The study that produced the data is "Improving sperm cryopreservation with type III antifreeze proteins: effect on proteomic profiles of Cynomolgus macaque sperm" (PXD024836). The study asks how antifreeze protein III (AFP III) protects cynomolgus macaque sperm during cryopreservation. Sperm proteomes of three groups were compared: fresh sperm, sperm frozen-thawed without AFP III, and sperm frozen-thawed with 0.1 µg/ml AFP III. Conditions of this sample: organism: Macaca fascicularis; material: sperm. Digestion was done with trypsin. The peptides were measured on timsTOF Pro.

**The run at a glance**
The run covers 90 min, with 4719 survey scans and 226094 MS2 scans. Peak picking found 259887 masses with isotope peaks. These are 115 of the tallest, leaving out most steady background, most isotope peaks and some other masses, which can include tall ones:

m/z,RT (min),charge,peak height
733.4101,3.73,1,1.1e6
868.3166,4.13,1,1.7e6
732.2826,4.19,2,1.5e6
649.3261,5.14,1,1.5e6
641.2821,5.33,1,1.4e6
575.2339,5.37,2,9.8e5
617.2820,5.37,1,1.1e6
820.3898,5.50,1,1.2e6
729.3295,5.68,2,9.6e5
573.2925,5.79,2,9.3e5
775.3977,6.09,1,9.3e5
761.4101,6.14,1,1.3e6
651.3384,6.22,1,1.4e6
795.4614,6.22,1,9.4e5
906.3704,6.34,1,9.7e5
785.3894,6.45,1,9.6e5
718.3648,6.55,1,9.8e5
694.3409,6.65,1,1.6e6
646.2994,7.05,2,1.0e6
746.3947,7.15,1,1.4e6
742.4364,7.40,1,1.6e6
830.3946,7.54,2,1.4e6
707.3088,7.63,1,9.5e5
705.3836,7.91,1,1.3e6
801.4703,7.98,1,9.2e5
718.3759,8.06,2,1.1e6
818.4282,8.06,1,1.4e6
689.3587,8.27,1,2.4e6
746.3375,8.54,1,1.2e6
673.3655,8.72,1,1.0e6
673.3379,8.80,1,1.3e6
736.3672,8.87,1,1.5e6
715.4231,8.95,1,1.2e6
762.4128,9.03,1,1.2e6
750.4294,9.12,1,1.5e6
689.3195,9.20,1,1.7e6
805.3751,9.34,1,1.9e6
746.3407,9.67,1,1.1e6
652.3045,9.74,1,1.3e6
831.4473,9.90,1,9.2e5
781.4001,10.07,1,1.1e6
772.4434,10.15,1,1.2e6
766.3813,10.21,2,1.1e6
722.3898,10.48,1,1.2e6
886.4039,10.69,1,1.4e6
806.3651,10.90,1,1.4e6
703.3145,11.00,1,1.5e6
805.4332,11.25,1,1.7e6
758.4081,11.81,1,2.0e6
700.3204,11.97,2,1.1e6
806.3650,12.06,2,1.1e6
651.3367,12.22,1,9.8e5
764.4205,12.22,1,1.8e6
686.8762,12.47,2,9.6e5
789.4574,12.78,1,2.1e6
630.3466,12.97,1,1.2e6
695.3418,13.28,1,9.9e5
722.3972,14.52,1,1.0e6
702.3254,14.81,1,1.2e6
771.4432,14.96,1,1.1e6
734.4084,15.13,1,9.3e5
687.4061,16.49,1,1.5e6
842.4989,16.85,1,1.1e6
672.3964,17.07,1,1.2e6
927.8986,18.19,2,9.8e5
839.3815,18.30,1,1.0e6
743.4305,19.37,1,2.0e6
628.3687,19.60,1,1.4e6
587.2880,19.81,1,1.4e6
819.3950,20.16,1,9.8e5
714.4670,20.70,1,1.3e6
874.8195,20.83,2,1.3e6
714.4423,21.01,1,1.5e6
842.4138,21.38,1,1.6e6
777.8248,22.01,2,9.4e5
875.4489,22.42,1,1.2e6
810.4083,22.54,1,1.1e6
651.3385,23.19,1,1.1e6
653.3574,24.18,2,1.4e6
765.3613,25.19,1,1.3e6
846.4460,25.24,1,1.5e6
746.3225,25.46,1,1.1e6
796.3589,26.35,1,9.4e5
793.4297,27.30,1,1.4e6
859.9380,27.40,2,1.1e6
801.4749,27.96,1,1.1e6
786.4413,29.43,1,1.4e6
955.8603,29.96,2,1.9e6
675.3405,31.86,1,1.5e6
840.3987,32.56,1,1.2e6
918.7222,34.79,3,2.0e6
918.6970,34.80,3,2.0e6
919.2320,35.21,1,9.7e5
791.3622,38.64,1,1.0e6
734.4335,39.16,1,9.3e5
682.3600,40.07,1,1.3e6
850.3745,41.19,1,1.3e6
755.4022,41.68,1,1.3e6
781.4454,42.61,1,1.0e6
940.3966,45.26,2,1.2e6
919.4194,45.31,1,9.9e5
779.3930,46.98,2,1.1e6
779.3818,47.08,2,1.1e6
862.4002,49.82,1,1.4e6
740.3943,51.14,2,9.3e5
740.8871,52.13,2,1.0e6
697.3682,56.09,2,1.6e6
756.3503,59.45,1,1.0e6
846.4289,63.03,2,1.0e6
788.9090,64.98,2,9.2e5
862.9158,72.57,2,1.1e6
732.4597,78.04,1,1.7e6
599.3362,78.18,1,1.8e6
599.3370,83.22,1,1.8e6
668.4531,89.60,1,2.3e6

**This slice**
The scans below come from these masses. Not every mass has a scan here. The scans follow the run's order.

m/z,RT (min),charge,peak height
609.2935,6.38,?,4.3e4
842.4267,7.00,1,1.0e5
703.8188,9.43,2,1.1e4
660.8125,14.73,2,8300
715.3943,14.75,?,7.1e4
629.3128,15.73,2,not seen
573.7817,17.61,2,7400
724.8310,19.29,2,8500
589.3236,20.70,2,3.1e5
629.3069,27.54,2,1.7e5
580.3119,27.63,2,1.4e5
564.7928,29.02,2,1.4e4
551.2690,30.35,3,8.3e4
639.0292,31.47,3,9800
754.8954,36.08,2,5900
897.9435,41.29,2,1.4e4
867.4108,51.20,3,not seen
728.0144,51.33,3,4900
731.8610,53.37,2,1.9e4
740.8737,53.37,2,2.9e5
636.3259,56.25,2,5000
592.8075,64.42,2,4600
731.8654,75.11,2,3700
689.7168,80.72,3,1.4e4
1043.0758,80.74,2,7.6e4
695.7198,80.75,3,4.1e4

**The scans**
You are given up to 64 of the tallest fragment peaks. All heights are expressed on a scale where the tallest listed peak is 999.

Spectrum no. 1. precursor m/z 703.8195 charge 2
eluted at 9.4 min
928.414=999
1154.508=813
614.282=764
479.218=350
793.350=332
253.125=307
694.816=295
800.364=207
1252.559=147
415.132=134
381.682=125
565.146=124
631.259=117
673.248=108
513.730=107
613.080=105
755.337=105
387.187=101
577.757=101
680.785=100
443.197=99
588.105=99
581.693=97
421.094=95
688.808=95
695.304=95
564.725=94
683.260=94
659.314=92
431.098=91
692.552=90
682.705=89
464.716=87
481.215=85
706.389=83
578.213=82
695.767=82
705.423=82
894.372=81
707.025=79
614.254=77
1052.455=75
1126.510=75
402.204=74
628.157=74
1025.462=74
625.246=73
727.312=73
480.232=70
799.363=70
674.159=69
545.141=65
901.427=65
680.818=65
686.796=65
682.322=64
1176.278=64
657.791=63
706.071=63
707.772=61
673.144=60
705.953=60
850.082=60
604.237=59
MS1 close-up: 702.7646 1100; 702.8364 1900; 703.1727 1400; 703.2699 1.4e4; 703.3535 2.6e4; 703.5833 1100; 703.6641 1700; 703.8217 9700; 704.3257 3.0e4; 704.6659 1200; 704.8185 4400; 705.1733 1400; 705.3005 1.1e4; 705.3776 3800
Top candidate: SASRPDWQPEPH [99%]
Peak annotations: [(928.41, "b8"), (1154.51, "b10"), (614.28, "b6"), (479.22, "y4"), (793.35, "y6"), (253.13, "y2"), (694.82, "precursor-18^2+"), (800.36, "b7"), (577.76, "b10^2+"), (695.30, "precursor-17^2+"), (464.72, "b8^2+"), (1126.51, "a10"), (402.20, "b4"), (1025.46, "b9")]

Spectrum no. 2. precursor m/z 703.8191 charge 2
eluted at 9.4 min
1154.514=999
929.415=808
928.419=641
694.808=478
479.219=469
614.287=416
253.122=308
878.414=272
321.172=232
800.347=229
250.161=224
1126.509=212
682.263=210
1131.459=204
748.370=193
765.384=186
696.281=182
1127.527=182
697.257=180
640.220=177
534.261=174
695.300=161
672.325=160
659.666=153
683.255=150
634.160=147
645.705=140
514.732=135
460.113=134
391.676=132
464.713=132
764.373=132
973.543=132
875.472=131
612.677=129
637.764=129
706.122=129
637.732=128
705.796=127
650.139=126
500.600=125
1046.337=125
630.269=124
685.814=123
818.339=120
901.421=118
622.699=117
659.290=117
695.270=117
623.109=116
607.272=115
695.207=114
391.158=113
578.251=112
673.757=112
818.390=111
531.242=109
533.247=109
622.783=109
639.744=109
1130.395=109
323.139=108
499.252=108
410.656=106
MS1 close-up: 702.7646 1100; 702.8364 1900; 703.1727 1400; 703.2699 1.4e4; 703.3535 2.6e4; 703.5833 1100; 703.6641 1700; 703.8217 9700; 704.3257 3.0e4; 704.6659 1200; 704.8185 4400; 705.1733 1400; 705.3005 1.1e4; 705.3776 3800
The same precursor as scan 1 and at about the same time. The peaks in common include scan 1's b6, b8, b8^2+, b10, y2 and y4.
Top candidate: SASRPDWQPEPH [70%]
Peak annotations: [(1154.51, "b10"), (928.42, "b8"), (694.81, "precursor-18^2+"), (479.22, "y4"), (614.29, "b6"), (253.12, "y2"), (695.30, "precursor-17^2+"), (391.68, "b7-18^2+"), (464.71, "b8^2+"), (607.27, "y5"), (499.25, "b5")]

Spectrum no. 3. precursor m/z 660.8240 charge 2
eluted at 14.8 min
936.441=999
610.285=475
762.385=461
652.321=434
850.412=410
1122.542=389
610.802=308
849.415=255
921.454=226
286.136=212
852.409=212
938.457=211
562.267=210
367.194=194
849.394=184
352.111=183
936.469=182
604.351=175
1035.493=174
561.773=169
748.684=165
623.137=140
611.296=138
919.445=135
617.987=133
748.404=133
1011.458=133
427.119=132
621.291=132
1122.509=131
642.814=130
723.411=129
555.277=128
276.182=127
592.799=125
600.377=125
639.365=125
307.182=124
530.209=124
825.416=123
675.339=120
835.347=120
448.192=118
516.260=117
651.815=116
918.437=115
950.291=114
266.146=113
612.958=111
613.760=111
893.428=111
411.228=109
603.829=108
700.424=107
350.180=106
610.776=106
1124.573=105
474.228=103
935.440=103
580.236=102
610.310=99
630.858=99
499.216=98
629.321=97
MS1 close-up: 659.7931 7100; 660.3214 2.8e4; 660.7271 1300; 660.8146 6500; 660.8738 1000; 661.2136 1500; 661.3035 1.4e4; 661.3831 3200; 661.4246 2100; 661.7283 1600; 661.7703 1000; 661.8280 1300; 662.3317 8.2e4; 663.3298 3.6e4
Top candidate: TPSVSSSLYSHR [99%]
Peak annotations: [(936.44, "y8"), (762.39, "y6"), (652.32, "precursor-17^2+"), (1122.54, "y10"), (849.42, "y7"), (286.14, "b3"), (562.27, "y4"), (367.19, "b4-18"), (1035.49, "y9"), (561.77, "y10^2+"), (675.34, "y5"), (651.82, "precursor-18^2+"), (918.44, "y8-18"), (610.31, "y11^2+")]

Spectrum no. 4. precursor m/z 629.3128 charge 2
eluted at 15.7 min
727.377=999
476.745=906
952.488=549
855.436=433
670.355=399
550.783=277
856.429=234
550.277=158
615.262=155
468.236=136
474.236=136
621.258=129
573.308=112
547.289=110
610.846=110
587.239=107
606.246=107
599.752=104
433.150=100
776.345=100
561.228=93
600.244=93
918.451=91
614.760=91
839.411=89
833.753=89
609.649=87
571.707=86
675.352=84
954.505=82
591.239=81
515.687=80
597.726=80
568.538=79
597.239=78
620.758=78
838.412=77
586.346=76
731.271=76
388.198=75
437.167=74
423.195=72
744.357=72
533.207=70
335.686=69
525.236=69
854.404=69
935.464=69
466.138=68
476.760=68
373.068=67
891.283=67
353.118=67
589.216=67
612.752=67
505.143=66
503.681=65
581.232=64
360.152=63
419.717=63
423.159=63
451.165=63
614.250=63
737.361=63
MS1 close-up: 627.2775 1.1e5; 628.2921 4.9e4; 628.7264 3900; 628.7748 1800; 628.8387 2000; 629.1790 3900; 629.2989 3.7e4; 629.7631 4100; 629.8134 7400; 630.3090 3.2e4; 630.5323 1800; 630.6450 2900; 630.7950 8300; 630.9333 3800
Top candidate: ASFPQGPVGGANR [99%]
Peak annotations: [(727.38, "y8"), (476.75, "y10^2+"), (952.49, "y10"), (855.44, "y9"), (670.36, "y7"), (550.28, "y11^2+"), (468.24, "y10-17^2+"), (474.24, "y5"), (573.31, "y6"), (838.41, "y9-17"), (335.69, "y7^2+"), (935.46, "y10-17")]

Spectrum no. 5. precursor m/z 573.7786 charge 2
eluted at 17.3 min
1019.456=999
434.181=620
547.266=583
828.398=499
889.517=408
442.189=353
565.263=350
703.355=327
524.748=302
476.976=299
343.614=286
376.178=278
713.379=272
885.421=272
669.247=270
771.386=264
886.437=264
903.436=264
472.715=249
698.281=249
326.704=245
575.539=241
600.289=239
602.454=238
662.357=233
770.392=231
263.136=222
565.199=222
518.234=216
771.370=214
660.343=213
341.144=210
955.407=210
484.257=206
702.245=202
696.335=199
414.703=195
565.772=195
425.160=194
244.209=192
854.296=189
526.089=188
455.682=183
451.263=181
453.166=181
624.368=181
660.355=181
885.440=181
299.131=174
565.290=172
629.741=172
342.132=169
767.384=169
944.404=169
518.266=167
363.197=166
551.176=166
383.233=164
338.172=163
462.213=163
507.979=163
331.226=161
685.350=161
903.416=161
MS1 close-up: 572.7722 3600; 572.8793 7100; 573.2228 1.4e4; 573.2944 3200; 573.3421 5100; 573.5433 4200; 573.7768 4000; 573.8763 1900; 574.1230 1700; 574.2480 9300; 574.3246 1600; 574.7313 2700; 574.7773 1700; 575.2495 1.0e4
Top candidate: KDDQLLDDGK [95%]
Peak annotations: [(434.18, "y4"), (547.27, "y5"), (828.40, "b7"), (565.26, "precursor-17^2+"), (713.38, "b6"), (771.39, "y7-17"), (903.44, "y8"), (600.29, "b5"), (770.39, "y7-18"), (341.14, "b3-18"), (696.34, "b6-17"), (414.70, "b7^2+"), (660.36, "y6"), (885.44, "y8-18"), (342.13, "b3-17")]

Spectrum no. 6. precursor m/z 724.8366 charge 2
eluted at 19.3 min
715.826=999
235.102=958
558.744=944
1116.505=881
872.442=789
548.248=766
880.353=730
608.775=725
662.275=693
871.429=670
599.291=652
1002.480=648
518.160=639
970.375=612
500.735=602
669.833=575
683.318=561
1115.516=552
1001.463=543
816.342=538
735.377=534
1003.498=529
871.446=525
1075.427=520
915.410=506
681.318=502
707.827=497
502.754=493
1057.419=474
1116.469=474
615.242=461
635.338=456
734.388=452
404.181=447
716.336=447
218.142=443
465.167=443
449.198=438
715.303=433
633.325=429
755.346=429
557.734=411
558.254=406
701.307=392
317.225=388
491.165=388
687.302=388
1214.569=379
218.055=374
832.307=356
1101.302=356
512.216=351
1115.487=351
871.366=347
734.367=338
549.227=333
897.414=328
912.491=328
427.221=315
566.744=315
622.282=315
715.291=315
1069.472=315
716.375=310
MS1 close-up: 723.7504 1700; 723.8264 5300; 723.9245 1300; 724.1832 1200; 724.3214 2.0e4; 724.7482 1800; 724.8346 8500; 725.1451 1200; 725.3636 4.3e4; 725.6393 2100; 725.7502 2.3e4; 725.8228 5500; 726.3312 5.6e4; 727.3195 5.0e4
Top candidate: SFVDEHTVC[+57.0215]GVAK [99%]
Peak annotations: [(715.83, "precursor-18^2+"), (235.10, "b2"), (599.29, "y11-17^2+"), (500.74, "y9^2+"), (1115.52, "y10"), (816.34, "b7"), (871.45, "y8"), (1075.43, "b9"), (915.41, "b8"), (681.32, "y12^2+"), (1057.42, "b9-18"), (734.39, "y7"), (716.34, "precursor-17^2+"), (449.20, "b4"), (715.30, "b6"), (633.33, "y6"), (557.73, "b10-18^2+"), (558.25, "y10^2+"), (317.23, "y3"), (687.30, "a6"), (1214.57, "y11"), (897.41, "b8-18"), (427.22, "y8-18^2+"), (566.74, "b10^2+"), (716.38, "y7-18")]

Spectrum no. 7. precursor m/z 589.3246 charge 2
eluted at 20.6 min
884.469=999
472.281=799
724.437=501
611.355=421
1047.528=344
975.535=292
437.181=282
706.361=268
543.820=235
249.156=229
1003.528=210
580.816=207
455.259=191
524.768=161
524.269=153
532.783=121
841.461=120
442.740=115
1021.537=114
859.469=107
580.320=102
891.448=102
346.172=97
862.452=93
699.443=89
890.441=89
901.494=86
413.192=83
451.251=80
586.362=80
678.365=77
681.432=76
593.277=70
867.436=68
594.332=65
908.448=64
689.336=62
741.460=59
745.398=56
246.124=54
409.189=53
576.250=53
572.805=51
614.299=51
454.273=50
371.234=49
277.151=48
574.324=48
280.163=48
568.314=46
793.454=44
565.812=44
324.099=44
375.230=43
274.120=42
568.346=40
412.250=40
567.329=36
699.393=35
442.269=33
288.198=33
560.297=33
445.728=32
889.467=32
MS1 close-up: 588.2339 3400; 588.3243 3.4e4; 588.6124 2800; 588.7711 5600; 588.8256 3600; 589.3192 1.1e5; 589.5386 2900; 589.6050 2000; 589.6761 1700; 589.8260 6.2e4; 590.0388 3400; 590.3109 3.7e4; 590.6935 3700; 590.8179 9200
Top candidate: LYC[+57.0215]LRPSLR [99%]
Peak annotations: [(884.47, "y7-17"), (472.28, "y4"), (724.44, "y6-17"), (611.36, "y5-17"), (1047.53, "y8-17"), (975.54, "a8"), (437.18, "b3"), (706.36, "b5"), (249.16, "a2"), (1003.53, "b8"), (580.82, "precursor-17^2+"), (455.26, "y4-17"), (524.77, "y8-17^2+ 13C"), (524.27, "y8-17^2+"), (532.78, "y8^2+"), (442.74, "y7-17^2+"), (580.32, "precursor-18^2+"), (862.45, "a7"), (890.44, "b7"), (901.49, "y7"), (451.25, "y7^2+"), (678.37, "a5"), (593.28, "internal-YC[+57.0215]LR"), (689.34, "b5-17"), (741.46, "y6"), (246.12, "internal-C[+57.0215]L-28"), (409.19, "a3"), (454.27, "y4-18"), (371.23, "y6^2+"), (277.15, "b2"), (324.10, "internal-YC[+57.0215]"), (375.23, "y3"), (274.12, "internal-C[+57.0215]L"), (288.20, "y2"), (445.73, "b7^2+")]

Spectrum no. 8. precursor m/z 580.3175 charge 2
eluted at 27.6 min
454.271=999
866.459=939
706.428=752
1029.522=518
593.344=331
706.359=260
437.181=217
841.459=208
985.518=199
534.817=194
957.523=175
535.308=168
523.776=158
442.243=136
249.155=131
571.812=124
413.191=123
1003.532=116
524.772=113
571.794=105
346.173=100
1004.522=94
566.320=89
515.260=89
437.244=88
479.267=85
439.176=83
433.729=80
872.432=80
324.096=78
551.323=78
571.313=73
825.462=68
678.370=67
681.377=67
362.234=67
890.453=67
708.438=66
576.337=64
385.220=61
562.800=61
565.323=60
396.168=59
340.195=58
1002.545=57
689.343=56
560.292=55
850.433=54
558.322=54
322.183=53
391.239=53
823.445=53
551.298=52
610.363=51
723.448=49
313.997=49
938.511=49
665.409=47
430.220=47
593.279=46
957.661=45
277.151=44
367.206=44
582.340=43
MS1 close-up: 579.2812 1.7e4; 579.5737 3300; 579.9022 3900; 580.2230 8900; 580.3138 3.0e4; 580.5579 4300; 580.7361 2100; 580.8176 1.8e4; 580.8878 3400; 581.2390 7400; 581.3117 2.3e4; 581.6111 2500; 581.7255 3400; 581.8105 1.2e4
Top candidate: unknown

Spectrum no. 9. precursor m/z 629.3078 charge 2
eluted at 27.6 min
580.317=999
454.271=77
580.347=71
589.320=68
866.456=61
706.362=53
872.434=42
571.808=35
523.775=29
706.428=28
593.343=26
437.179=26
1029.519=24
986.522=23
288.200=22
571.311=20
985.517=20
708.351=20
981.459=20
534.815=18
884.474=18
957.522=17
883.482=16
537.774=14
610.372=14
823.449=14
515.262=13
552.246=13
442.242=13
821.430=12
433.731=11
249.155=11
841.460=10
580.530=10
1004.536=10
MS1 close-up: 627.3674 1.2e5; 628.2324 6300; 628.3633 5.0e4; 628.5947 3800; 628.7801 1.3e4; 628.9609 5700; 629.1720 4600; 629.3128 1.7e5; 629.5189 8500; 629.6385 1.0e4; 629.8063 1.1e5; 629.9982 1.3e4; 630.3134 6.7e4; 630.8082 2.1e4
Relative to scan 7, this peptide measures about 79.97 Da heavier. Shared peaks include scan 7's b3, b5 and y2. Moved by the same mass: that scan's y4 to 552.25, y6 to 821.43, y7 to 981.46.
Top candidate: LYC[+57.0215]LRPS[+79.9663]LR [98%]
Peak annotations: [(580.32, "precursor-98^2+"), (454.27, "y4-98"), (706.36, "b5"), (872.43, "b7-98"), (523.78, "y8-98^2+"), (437.18, "b3"), (986.52, "b8-98 13C"), (288.20, "y2"), (985.52, "b8-98"), (708.35, "y5"), (981.46, "y7"), (883.48, "y7-98"), (610.37, "y5-98"), (552.25, "y4"), (442.24, "y7-98^2+"), (821.43, "y6"), (249.16, "a2")]

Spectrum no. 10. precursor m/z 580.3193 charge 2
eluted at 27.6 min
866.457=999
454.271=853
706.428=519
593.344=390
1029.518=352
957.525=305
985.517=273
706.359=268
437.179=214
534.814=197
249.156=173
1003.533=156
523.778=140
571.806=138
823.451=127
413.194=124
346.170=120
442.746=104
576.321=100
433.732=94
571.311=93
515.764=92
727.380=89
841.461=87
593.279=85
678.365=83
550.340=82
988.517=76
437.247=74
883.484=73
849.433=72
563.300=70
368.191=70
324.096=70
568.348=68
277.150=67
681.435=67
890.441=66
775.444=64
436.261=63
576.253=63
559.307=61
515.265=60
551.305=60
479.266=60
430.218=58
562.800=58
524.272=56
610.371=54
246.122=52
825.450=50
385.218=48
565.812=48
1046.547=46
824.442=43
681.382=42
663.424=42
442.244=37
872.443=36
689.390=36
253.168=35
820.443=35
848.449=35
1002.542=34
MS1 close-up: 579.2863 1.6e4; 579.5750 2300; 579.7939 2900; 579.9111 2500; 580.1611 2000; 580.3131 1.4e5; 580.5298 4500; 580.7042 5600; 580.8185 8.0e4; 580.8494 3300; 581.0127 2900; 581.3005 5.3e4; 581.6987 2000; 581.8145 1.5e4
Top candidate: no peptide assigned

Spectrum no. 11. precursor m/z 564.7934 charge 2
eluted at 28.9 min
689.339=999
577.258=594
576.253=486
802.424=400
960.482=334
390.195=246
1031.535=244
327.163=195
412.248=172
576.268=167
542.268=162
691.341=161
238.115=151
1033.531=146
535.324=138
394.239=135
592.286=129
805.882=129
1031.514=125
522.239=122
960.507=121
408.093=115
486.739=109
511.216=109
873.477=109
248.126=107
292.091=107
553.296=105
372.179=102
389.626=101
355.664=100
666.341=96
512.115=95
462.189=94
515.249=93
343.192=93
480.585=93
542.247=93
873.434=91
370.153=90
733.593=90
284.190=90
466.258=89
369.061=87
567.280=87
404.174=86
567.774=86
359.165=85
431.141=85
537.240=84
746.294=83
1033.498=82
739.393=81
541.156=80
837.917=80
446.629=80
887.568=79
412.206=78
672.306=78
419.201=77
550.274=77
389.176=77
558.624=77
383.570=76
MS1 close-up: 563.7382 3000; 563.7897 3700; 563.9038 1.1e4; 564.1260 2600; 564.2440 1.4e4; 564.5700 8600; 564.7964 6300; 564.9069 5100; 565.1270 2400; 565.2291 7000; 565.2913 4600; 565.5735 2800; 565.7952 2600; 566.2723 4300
Top candidate: PASALLGEENK [99%]
Peak annotations: [(689.34, "y6"), (802.42, "y7"), (390.20, "y3"), (1031.54, "y10"), (327.16, "b4"), (576.27, "y5"), (238.12, "b3-18"), (535.32, "b6-18"), (960.51, "y9"), (873.48, "y8"), (372.18, "y3-18"), (739.39, "b8"), (672.31, "y6-17")]

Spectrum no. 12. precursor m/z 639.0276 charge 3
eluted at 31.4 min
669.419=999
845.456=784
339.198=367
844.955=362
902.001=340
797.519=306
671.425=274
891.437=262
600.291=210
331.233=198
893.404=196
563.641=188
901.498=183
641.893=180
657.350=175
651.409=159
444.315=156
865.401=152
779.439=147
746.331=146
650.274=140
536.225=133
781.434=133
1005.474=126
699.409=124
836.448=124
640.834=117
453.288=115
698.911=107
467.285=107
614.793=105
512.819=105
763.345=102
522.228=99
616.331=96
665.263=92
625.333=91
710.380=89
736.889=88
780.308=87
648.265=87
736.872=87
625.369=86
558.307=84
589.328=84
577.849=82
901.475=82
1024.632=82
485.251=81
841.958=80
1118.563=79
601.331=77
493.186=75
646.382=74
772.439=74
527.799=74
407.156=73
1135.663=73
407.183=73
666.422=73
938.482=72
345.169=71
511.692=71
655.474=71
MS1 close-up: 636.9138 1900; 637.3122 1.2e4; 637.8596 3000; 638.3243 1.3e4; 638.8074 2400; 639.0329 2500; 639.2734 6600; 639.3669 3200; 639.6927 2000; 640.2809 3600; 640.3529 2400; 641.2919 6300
Top candidate: LLEYDKENIKPQILAK [99%]
Peak annotations: [(669.42, "y6"), (339.20, "internal-PQI"), (844.96, "y14^2+"), (902.00, "y15^2+ 13C"), (797.52, "y7"), (891.44, "b7"), (331.23, "y3"), (563.64, "y14^3+"), (901.50, "y15^2+"), (444.32, "y4"), (1005.47, "b8"), (699.41, "y12^2+ 13C"), (836.45, "y14-17^2+"), (698.91, "y12^2+"), (512.82, "y9^2+"), (1024.63, "y9"), (1118.56, "b9"), (601.33, "y15^3+"), (1135.66, "y10-18")]

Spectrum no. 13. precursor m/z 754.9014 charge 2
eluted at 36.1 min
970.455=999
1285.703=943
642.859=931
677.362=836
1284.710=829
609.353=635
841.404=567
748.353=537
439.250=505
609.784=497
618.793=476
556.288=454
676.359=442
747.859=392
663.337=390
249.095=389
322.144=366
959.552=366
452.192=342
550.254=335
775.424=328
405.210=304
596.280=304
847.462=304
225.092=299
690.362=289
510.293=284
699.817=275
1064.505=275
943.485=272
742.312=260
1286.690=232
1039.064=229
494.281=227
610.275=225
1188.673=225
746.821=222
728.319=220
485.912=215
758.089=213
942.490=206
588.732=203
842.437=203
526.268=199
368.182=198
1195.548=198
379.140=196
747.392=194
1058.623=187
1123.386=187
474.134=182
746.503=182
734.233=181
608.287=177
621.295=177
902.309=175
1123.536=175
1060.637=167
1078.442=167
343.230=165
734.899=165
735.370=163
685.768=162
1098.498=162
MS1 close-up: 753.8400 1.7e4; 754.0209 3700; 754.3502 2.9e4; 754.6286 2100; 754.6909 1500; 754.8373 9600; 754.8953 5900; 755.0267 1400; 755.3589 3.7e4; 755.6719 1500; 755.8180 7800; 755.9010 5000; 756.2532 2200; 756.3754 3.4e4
Top candidate: SHPEVIAVFGEPVK [99%]
Peak annotations: [(1285.70, "y12 13C"), (642.86, "y12^2+"), (1284.71, "y12"), (676.36, "y6"), (663.34, "b6"), (322.14, "b3"), (959.55, "y9"), (550.25, "b5"), (775.42, "y7"), (225.09, "b2"), (1058.62, "y10"), (343.23, "y3")]

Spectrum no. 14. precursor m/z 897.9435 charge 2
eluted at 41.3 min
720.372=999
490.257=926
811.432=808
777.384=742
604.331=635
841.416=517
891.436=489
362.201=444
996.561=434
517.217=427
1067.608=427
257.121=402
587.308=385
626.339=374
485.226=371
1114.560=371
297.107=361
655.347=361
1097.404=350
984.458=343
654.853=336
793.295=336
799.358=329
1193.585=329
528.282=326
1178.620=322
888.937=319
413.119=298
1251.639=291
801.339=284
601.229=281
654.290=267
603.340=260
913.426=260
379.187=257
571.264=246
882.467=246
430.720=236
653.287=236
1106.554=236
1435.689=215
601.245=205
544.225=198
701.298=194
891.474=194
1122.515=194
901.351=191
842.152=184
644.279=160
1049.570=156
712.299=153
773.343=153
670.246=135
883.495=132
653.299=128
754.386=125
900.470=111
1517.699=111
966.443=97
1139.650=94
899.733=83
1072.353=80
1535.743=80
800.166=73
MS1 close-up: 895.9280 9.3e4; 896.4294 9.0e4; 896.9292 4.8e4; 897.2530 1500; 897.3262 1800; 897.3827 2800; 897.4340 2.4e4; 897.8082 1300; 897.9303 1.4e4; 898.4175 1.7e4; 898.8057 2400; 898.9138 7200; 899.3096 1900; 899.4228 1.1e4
Top candidate: IEDEGGQALAHALQTNK [99%]
Peak annotations: [(490.26, "y4"), (811.43, "y7"), (841.42, "y16^2+"), (362.20, "y3"), (257.12, "internal-GQA"), (626.34, "y12^2+"), (984.46, "b10"), (654.85, "y13^2+"), (888.94, "precursor-18^2+"), (603.34, "y5"), (913.43, "b9"), (882.47, "y8"), (601.25, "b6"), (544.23, "b5"), (1049.57, "y10-17"), (1517.70, "b15-17"), (966.44, "b10-18"), (1535.74, "y15-17")]

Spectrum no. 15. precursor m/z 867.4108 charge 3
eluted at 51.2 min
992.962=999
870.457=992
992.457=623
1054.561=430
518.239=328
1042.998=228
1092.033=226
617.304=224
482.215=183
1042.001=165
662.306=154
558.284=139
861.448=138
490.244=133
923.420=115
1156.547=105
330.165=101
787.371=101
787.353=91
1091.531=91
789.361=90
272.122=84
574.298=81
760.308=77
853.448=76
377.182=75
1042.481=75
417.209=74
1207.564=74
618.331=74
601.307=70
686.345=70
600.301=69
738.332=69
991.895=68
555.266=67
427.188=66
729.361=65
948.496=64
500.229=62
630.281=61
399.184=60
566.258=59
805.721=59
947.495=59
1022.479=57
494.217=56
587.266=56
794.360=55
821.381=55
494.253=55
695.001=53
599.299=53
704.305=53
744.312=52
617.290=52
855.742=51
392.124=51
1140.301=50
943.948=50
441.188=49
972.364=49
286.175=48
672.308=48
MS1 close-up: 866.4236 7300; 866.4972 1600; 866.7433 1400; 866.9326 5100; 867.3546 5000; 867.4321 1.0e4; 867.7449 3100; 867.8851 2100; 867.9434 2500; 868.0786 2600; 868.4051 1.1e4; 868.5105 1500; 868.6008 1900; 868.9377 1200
Top candidate: STTEVVPALDDLNSHVTC[+57.0215]SVYHR [90%]
Peak annotations: [(992.96, "y17^2+ 13C"), (992.46, "y17^2+"), (518.24, "b5"), (1092.03, "y19^2+ 13C"), (617.30, "b6"), (1042.00, "y18^2+"), (490.24, "a5"), (330.17, "internal-TEV"), (1091.53, "y19^2+"), (272.12, "b3-18"), (574.30, "y4"), (500.23, "b5-18"), (794.36, "y13^2+"), (821.38, "y6"), (599.30, "b6-18"), (943.95, "y16^2+")]

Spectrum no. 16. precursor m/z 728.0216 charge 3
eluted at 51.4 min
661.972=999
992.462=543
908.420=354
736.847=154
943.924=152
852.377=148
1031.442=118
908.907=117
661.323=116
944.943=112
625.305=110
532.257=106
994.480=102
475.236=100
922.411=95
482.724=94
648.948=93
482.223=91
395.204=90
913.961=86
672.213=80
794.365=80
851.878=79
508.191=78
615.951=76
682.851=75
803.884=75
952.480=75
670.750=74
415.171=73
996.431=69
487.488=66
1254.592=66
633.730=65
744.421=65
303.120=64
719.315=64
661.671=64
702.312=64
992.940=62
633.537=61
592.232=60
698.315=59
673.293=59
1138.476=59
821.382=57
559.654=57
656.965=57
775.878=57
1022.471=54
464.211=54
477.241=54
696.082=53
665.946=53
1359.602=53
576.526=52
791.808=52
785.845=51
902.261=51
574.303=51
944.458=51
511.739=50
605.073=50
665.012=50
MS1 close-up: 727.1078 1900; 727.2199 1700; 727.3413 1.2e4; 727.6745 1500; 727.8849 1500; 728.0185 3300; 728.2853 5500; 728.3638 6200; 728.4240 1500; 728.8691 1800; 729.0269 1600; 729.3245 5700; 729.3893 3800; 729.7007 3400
Relative to scan 15, the neutral mass is about 418.17 Da lighter. The peaks in common include that scan's y4, y13^2+ and y17^2+.
Top candidate: VVPALDDLNSHVTC[+57.0215]SVYHR [99%]
Peak annotations: [(661.97, "y17^3+"), (992.46, "y17^2+"), (908.42, "y15^2+"), (736.85, "y12^2+"), (943.92, "y16^2+"), (852.38, "y14^2+ 13C"), (475.24, "y3"), (922.41, "y7"), (794.37, "y13^2+"), (851.88, "y14^2+"), (1359.60, "y11"), (785.85, "y13-17^2+"), (574.30, "y4")]

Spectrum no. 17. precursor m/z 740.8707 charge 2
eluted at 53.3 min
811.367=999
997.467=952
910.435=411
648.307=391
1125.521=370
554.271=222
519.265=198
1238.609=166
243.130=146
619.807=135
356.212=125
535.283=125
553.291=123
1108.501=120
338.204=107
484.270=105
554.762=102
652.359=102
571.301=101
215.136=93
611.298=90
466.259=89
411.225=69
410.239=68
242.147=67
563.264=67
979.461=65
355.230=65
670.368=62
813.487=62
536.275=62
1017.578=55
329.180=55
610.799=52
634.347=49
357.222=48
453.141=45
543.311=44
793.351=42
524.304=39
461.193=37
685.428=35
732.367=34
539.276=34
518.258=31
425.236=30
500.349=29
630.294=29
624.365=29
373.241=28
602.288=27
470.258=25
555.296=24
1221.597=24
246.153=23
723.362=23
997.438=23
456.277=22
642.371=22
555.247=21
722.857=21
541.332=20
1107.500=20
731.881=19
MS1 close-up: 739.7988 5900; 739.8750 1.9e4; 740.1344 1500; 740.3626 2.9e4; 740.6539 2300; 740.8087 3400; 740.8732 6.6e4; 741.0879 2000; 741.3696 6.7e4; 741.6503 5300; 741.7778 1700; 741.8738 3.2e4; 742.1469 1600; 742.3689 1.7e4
Top candidate: EILQSVYEC[+57.0215]IAR [99%]
Peak annotations: [(811.37, "y6"), (997.47, "y8"), (910.44, "y7"), (648.31, "y5"), (1125.52, "y9"), (554.27, "b5-17"), (519.27, "y4"), (1238.61, "y10"), (243.13, "b2"), (619.81, "y10^2+"), (356.21, "b3"), (553.29, "b5-18"), (1108.50, "y9-17"), (338.20, "b3-18"), (484.27, "b4"), (652.36, "b6-18"), (571.30, "b5"), (215.14, "a2"), (611.30, "y10-17^2+"), (466.26, "b4-18"), (242.15, "internal-LQ"), (563.26, "y9^2+"), (979.46, "y8-18"), (355.23, "internal-ILQ"), (670.37, "b6"), (329.18, "internal-LQS"), (610.80, "y10-18^2+"), (453.14, "internal-YEC[+57.0215]"), (543.31, "a5"), (793.35, "y6-18"), (630.29, "y5-18"), (246.15, "y2"), (456.28, "a4"), (642.37, "a6")]
Likely interfering peptide: LGEYGFQNALIVR (2+), giving y4 500.35, y6 685.43, y7 813.49, y9 1017.58

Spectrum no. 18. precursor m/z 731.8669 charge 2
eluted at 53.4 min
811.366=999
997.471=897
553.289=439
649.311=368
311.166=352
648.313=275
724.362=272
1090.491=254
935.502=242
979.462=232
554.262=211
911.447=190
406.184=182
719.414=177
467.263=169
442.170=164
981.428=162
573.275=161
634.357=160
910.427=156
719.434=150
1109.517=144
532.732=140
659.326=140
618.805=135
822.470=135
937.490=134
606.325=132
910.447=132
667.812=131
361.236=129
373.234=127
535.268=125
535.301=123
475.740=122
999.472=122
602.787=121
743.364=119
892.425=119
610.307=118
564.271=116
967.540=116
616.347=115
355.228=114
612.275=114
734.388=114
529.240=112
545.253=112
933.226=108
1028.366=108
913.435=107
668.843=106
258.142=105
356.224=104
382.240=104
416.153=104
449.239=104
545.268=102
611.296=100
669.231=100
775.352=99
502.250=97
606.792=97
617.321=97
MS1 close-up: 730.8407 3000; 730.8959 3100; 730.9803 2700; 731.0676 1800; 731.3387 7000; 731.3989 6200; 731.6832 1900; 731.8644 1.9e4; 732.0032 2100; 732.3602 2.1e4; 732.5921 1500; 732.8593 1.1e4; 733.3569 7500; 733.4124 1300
Top candidate: no reliable match

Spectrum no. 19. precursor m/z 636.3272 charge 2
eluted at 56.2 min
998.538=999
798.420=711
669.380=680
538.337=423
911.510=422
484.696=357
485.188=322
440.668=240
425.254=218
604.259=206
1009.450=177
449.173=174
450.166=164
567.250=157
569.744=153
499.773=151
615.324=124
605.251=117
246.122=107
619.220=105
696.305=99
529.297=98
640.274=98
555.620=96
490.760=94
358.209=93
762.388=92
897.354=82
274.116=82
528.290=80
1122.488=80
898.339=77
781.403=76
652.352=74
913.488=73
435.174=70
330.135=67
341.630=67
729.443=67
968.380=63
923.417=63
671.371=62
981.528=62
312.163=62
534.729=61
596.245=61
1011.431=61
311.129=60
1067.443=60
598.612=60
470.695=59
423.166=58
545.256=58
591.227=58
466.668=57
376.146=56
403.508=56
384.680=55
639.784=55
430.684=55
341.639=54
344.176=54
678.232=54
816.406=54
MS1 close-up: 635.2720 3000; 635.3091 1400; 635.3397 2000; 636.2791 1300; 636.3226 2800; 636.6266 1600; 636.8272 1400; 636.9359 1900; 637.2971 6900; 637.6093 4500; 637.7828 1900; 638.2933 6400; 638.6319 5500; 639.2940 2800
Top candidate: SWSLEMLLHR [99%]
Peak annotations: [(998.54, "y8"), (798.42, "y6"), (669.38, "y5"), (538.34, "y4"), (911.51, "y7"), (425.25, "y3"), (499.77, "y8^2+"), (246.12, "a2"), (490.76, "y8-18^2+"), (274.12, "b2"), (781.40, "y6-17"), (652.35, "y5-17"), (981.53, "y8-17")]

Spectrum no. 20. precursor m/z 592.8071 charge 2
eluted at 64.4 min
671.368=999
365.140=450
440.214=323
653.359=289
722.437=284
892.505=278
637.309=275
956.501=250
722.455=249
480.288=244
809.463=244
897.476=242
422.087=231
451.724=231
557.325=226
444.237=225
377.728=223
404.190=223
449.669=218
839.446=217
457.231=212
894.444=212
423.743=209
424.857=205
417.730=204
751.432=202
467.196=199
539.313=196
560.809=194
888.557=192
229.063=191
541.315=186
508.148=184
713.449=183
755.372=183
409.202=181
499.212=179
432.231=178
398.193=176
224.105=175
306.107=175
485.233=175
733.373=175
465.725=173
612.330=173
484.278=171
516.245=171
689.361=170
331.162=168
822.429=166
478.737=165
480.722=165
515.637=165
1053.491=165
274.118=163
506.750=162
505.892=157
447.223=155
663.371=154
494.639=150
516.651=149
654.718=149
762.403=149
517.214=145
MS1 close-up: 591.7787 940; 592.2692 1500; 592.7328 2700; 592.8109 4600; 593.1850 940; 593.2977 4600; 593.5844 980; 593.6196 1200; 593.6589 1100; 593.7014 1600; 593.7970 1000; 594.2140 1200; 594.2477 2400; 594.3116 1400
Top candidate: DIM[+15.9949]SVLSYLK [90%]
Peak annotations: [(722.44, "y6"), (956.50, "y8"), (809.46, "y7")]

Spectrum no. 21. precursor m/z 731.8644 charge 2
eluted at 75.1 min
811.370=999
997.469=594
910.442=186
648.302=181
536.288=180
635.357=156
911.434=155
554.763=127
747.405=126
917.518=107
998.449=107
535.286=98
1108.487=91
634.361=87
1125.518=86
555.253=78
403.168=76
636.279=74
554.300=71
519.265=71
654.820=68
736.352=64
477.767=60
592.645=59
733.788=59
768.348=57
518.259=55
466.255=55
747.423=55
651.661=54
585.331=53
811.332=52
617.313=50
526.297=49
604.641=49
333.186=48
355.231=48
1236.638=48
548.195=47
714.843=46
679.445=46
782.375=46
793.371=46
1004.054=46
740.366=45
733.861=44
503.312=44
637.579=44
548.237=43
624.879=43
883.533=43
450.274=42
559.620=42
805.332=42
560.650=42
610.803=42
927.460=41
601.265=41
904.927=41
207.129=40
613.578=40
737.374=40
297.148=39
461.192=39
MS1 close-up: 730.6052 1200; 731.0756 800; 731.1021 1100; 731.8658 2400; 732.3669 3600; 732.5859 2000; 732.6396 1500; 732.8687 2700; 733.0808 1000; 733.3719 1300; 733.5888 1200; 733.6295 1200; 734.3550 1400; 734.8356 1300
Compared with scan 17, this peptide measures about 18.01 Da lighter. The peaks in common include that scan's y4, y5, y6, y7, y8 and y9. Moved by the same mass: that scan's b4 to 466.26.
Top candidate: [-18.0106]-EILQSVYEC[+57.0215]IAR [65%]
Peak annotations: [(811.37, "y6"), (997.47, "y8"), (910.44, "y7"), (648.30, "y5"), (554.76, "y9-17^2+"), (535.29, "b5-18"), (1108.49, "y9-17"), (634.36, "b6-18"), (1125.52, "y9"), (519.27, "y4"), (466.26, "b4"), (355.23, "internal-ILQ"), (793.37, "y6-18"), (610.80, "y10-18^2+")]

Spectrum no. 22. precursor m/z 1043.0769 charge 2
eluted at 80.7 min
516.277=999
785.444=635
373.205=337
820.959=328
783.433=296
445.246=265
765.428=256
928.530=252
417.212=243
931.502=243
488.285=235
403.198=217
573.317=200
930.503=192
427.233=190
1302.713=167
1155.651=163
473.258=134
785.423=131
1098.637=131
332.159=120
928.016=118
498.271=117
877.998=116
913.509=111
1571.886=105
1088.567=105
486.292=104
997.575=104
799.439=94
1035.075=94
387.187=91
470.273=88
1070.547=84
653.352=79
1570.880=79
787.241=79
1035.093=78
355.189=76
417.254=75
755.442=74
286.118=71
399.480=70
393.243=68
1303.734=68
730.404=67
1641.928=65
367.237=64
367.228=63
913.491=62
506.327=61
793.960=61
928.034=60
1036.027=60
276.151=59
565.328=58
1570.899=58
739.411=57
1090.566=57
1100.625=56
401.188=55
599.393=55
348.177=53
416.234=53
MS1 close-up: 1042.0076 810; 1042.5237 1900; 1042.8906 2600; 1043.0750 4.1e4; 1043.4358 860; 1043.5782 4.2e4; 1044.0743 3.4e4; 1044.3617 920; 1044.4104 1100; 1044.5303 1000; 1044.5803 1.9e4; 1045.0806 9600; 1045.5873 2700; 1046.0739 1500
Top candidate: VMTIAPGLFGTPLLTSLPEK [99%]
Peak annotations: [(516.28, "b5"), (785.44, "y15^2+"), (373.21, "y3"), (820.96, "y16^2+"), (783.43, "b8"), (445.25, "b4"), (765.43, "b8-18"), (417.21, "internal-MTIA"), (488.29, "a5"), (573.32, "y5"), (930.50, "b9"), (427.23, "b4-18"), (1302.71, "y12"), (1155.65, "y11"), (1098.64, "y10"), (332.16, "b3"), (498.27, "b5-18"), (1088.57, "b11"), (486.29, "y4"), (997.58, "y9"), (1070.55, "b11-18"), (355.19, "y3-18"), (755.44, "a8"), (928.03, "y18^2+"), (276.15, "y2")]

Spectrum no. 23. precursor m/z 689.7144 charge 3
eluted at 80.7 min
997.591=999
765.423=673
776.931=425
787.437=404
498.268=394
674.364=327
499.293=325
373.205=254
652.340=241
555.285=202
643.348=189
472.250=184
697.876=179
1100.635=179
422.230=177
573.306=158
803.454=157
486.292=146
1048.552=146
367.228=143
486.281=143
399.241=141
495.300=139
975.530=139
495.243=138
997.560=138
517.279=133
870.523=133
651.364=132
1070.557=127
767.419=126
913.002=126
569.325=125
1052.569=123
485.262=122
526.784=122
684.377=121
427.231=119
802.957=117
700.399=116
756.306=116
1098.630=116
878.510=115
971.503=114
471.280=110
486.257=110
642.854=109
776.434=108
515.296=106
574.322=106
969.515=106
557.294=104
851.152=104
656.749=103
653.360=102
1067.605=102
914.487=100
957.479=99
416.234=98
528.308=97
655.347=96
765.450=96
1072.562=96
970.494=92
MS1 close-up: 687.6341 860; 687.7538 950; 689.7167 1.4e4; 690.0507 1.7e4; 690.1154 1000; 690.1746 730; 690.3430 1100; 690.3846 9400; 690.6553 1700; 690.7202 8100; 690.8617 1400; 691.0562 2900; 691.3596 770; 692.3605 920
Top candidate: VMT[-18.0106]IAPGLFGTPLLTSLPEK [30%]
Peak annotations: [(997.59, "y9"), (765.42, "b8"), (776.93, "y15-17^2+"), (787.44, "y7"), (498.27, "b5"), (674.36, "y6"), (499.29, "y9^2+"), (373.21, "y3"), (652.34, "b7"), (643.35, "y12-17^2+"), (472.25, "internal-PGLFG"), (486.29, "y4"), (975.53, "y19-18^2+"), (1070.56, "b11"), (569.33, "y11-18^2+"), (427.23, "b4"), (1098.63, "y10"), (642.85, "y12-18^2+"), (776.43, "y15-18^2+"), (969.52, "b10")]

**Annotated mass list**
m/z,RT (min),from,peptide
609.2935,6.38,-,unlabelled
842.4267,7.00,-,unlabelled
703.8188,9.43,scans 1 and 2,SASRPDWQPEPH
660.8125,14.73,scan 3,TPSVSSSLYSHR
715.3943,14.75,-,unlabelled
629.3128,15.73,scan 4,ASFPQGPVGGANR
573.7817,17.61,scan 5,KDDQLLDDGK
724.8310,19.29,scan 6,SFVDEHTVC[+57.0215]GVAK
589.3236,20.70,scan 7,LYC[+57.0215]LRPSLR
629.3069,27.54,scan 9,LYC[+57.0215]LRPS[+79.9663]LR
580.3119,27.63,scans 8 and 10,unlabelled
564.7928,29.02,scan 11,PASALLGEENK
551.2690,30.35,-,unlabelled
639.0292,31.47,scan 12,LLEYDKENIKPQILAK
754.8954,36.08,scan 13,SHPEVIAVFGEPVK
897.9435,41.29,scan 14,IEDEGGQALAHALQTNK
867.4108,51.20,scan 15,STTEVVPALDDLNSHVTC[+57.0215]SVYHR
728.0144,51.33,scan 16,VVPALDDLNSHVTC[+57.0215]SVYHR
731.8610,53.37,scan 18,unlabelled
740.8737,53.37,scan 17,EILQSVYEC[+57.0215]IAR
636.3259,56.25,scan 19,SWSLEMLLHR
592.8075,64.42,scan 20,DIM[+15.9949]SVLSYLK
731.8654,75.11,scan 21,[-18.0106]-EILQSVYEC[+57.0215]IAR (uncertain)
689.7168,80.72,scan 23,VMT[-18.0106]IAPGLFGTPLLTSLPEK (only a guess)
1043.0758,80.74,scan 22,VMTIAPGLFGTPLLTSLPEK
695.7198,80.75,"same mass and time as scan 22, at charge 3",VMTIAPGLFGTPLLTSLPEK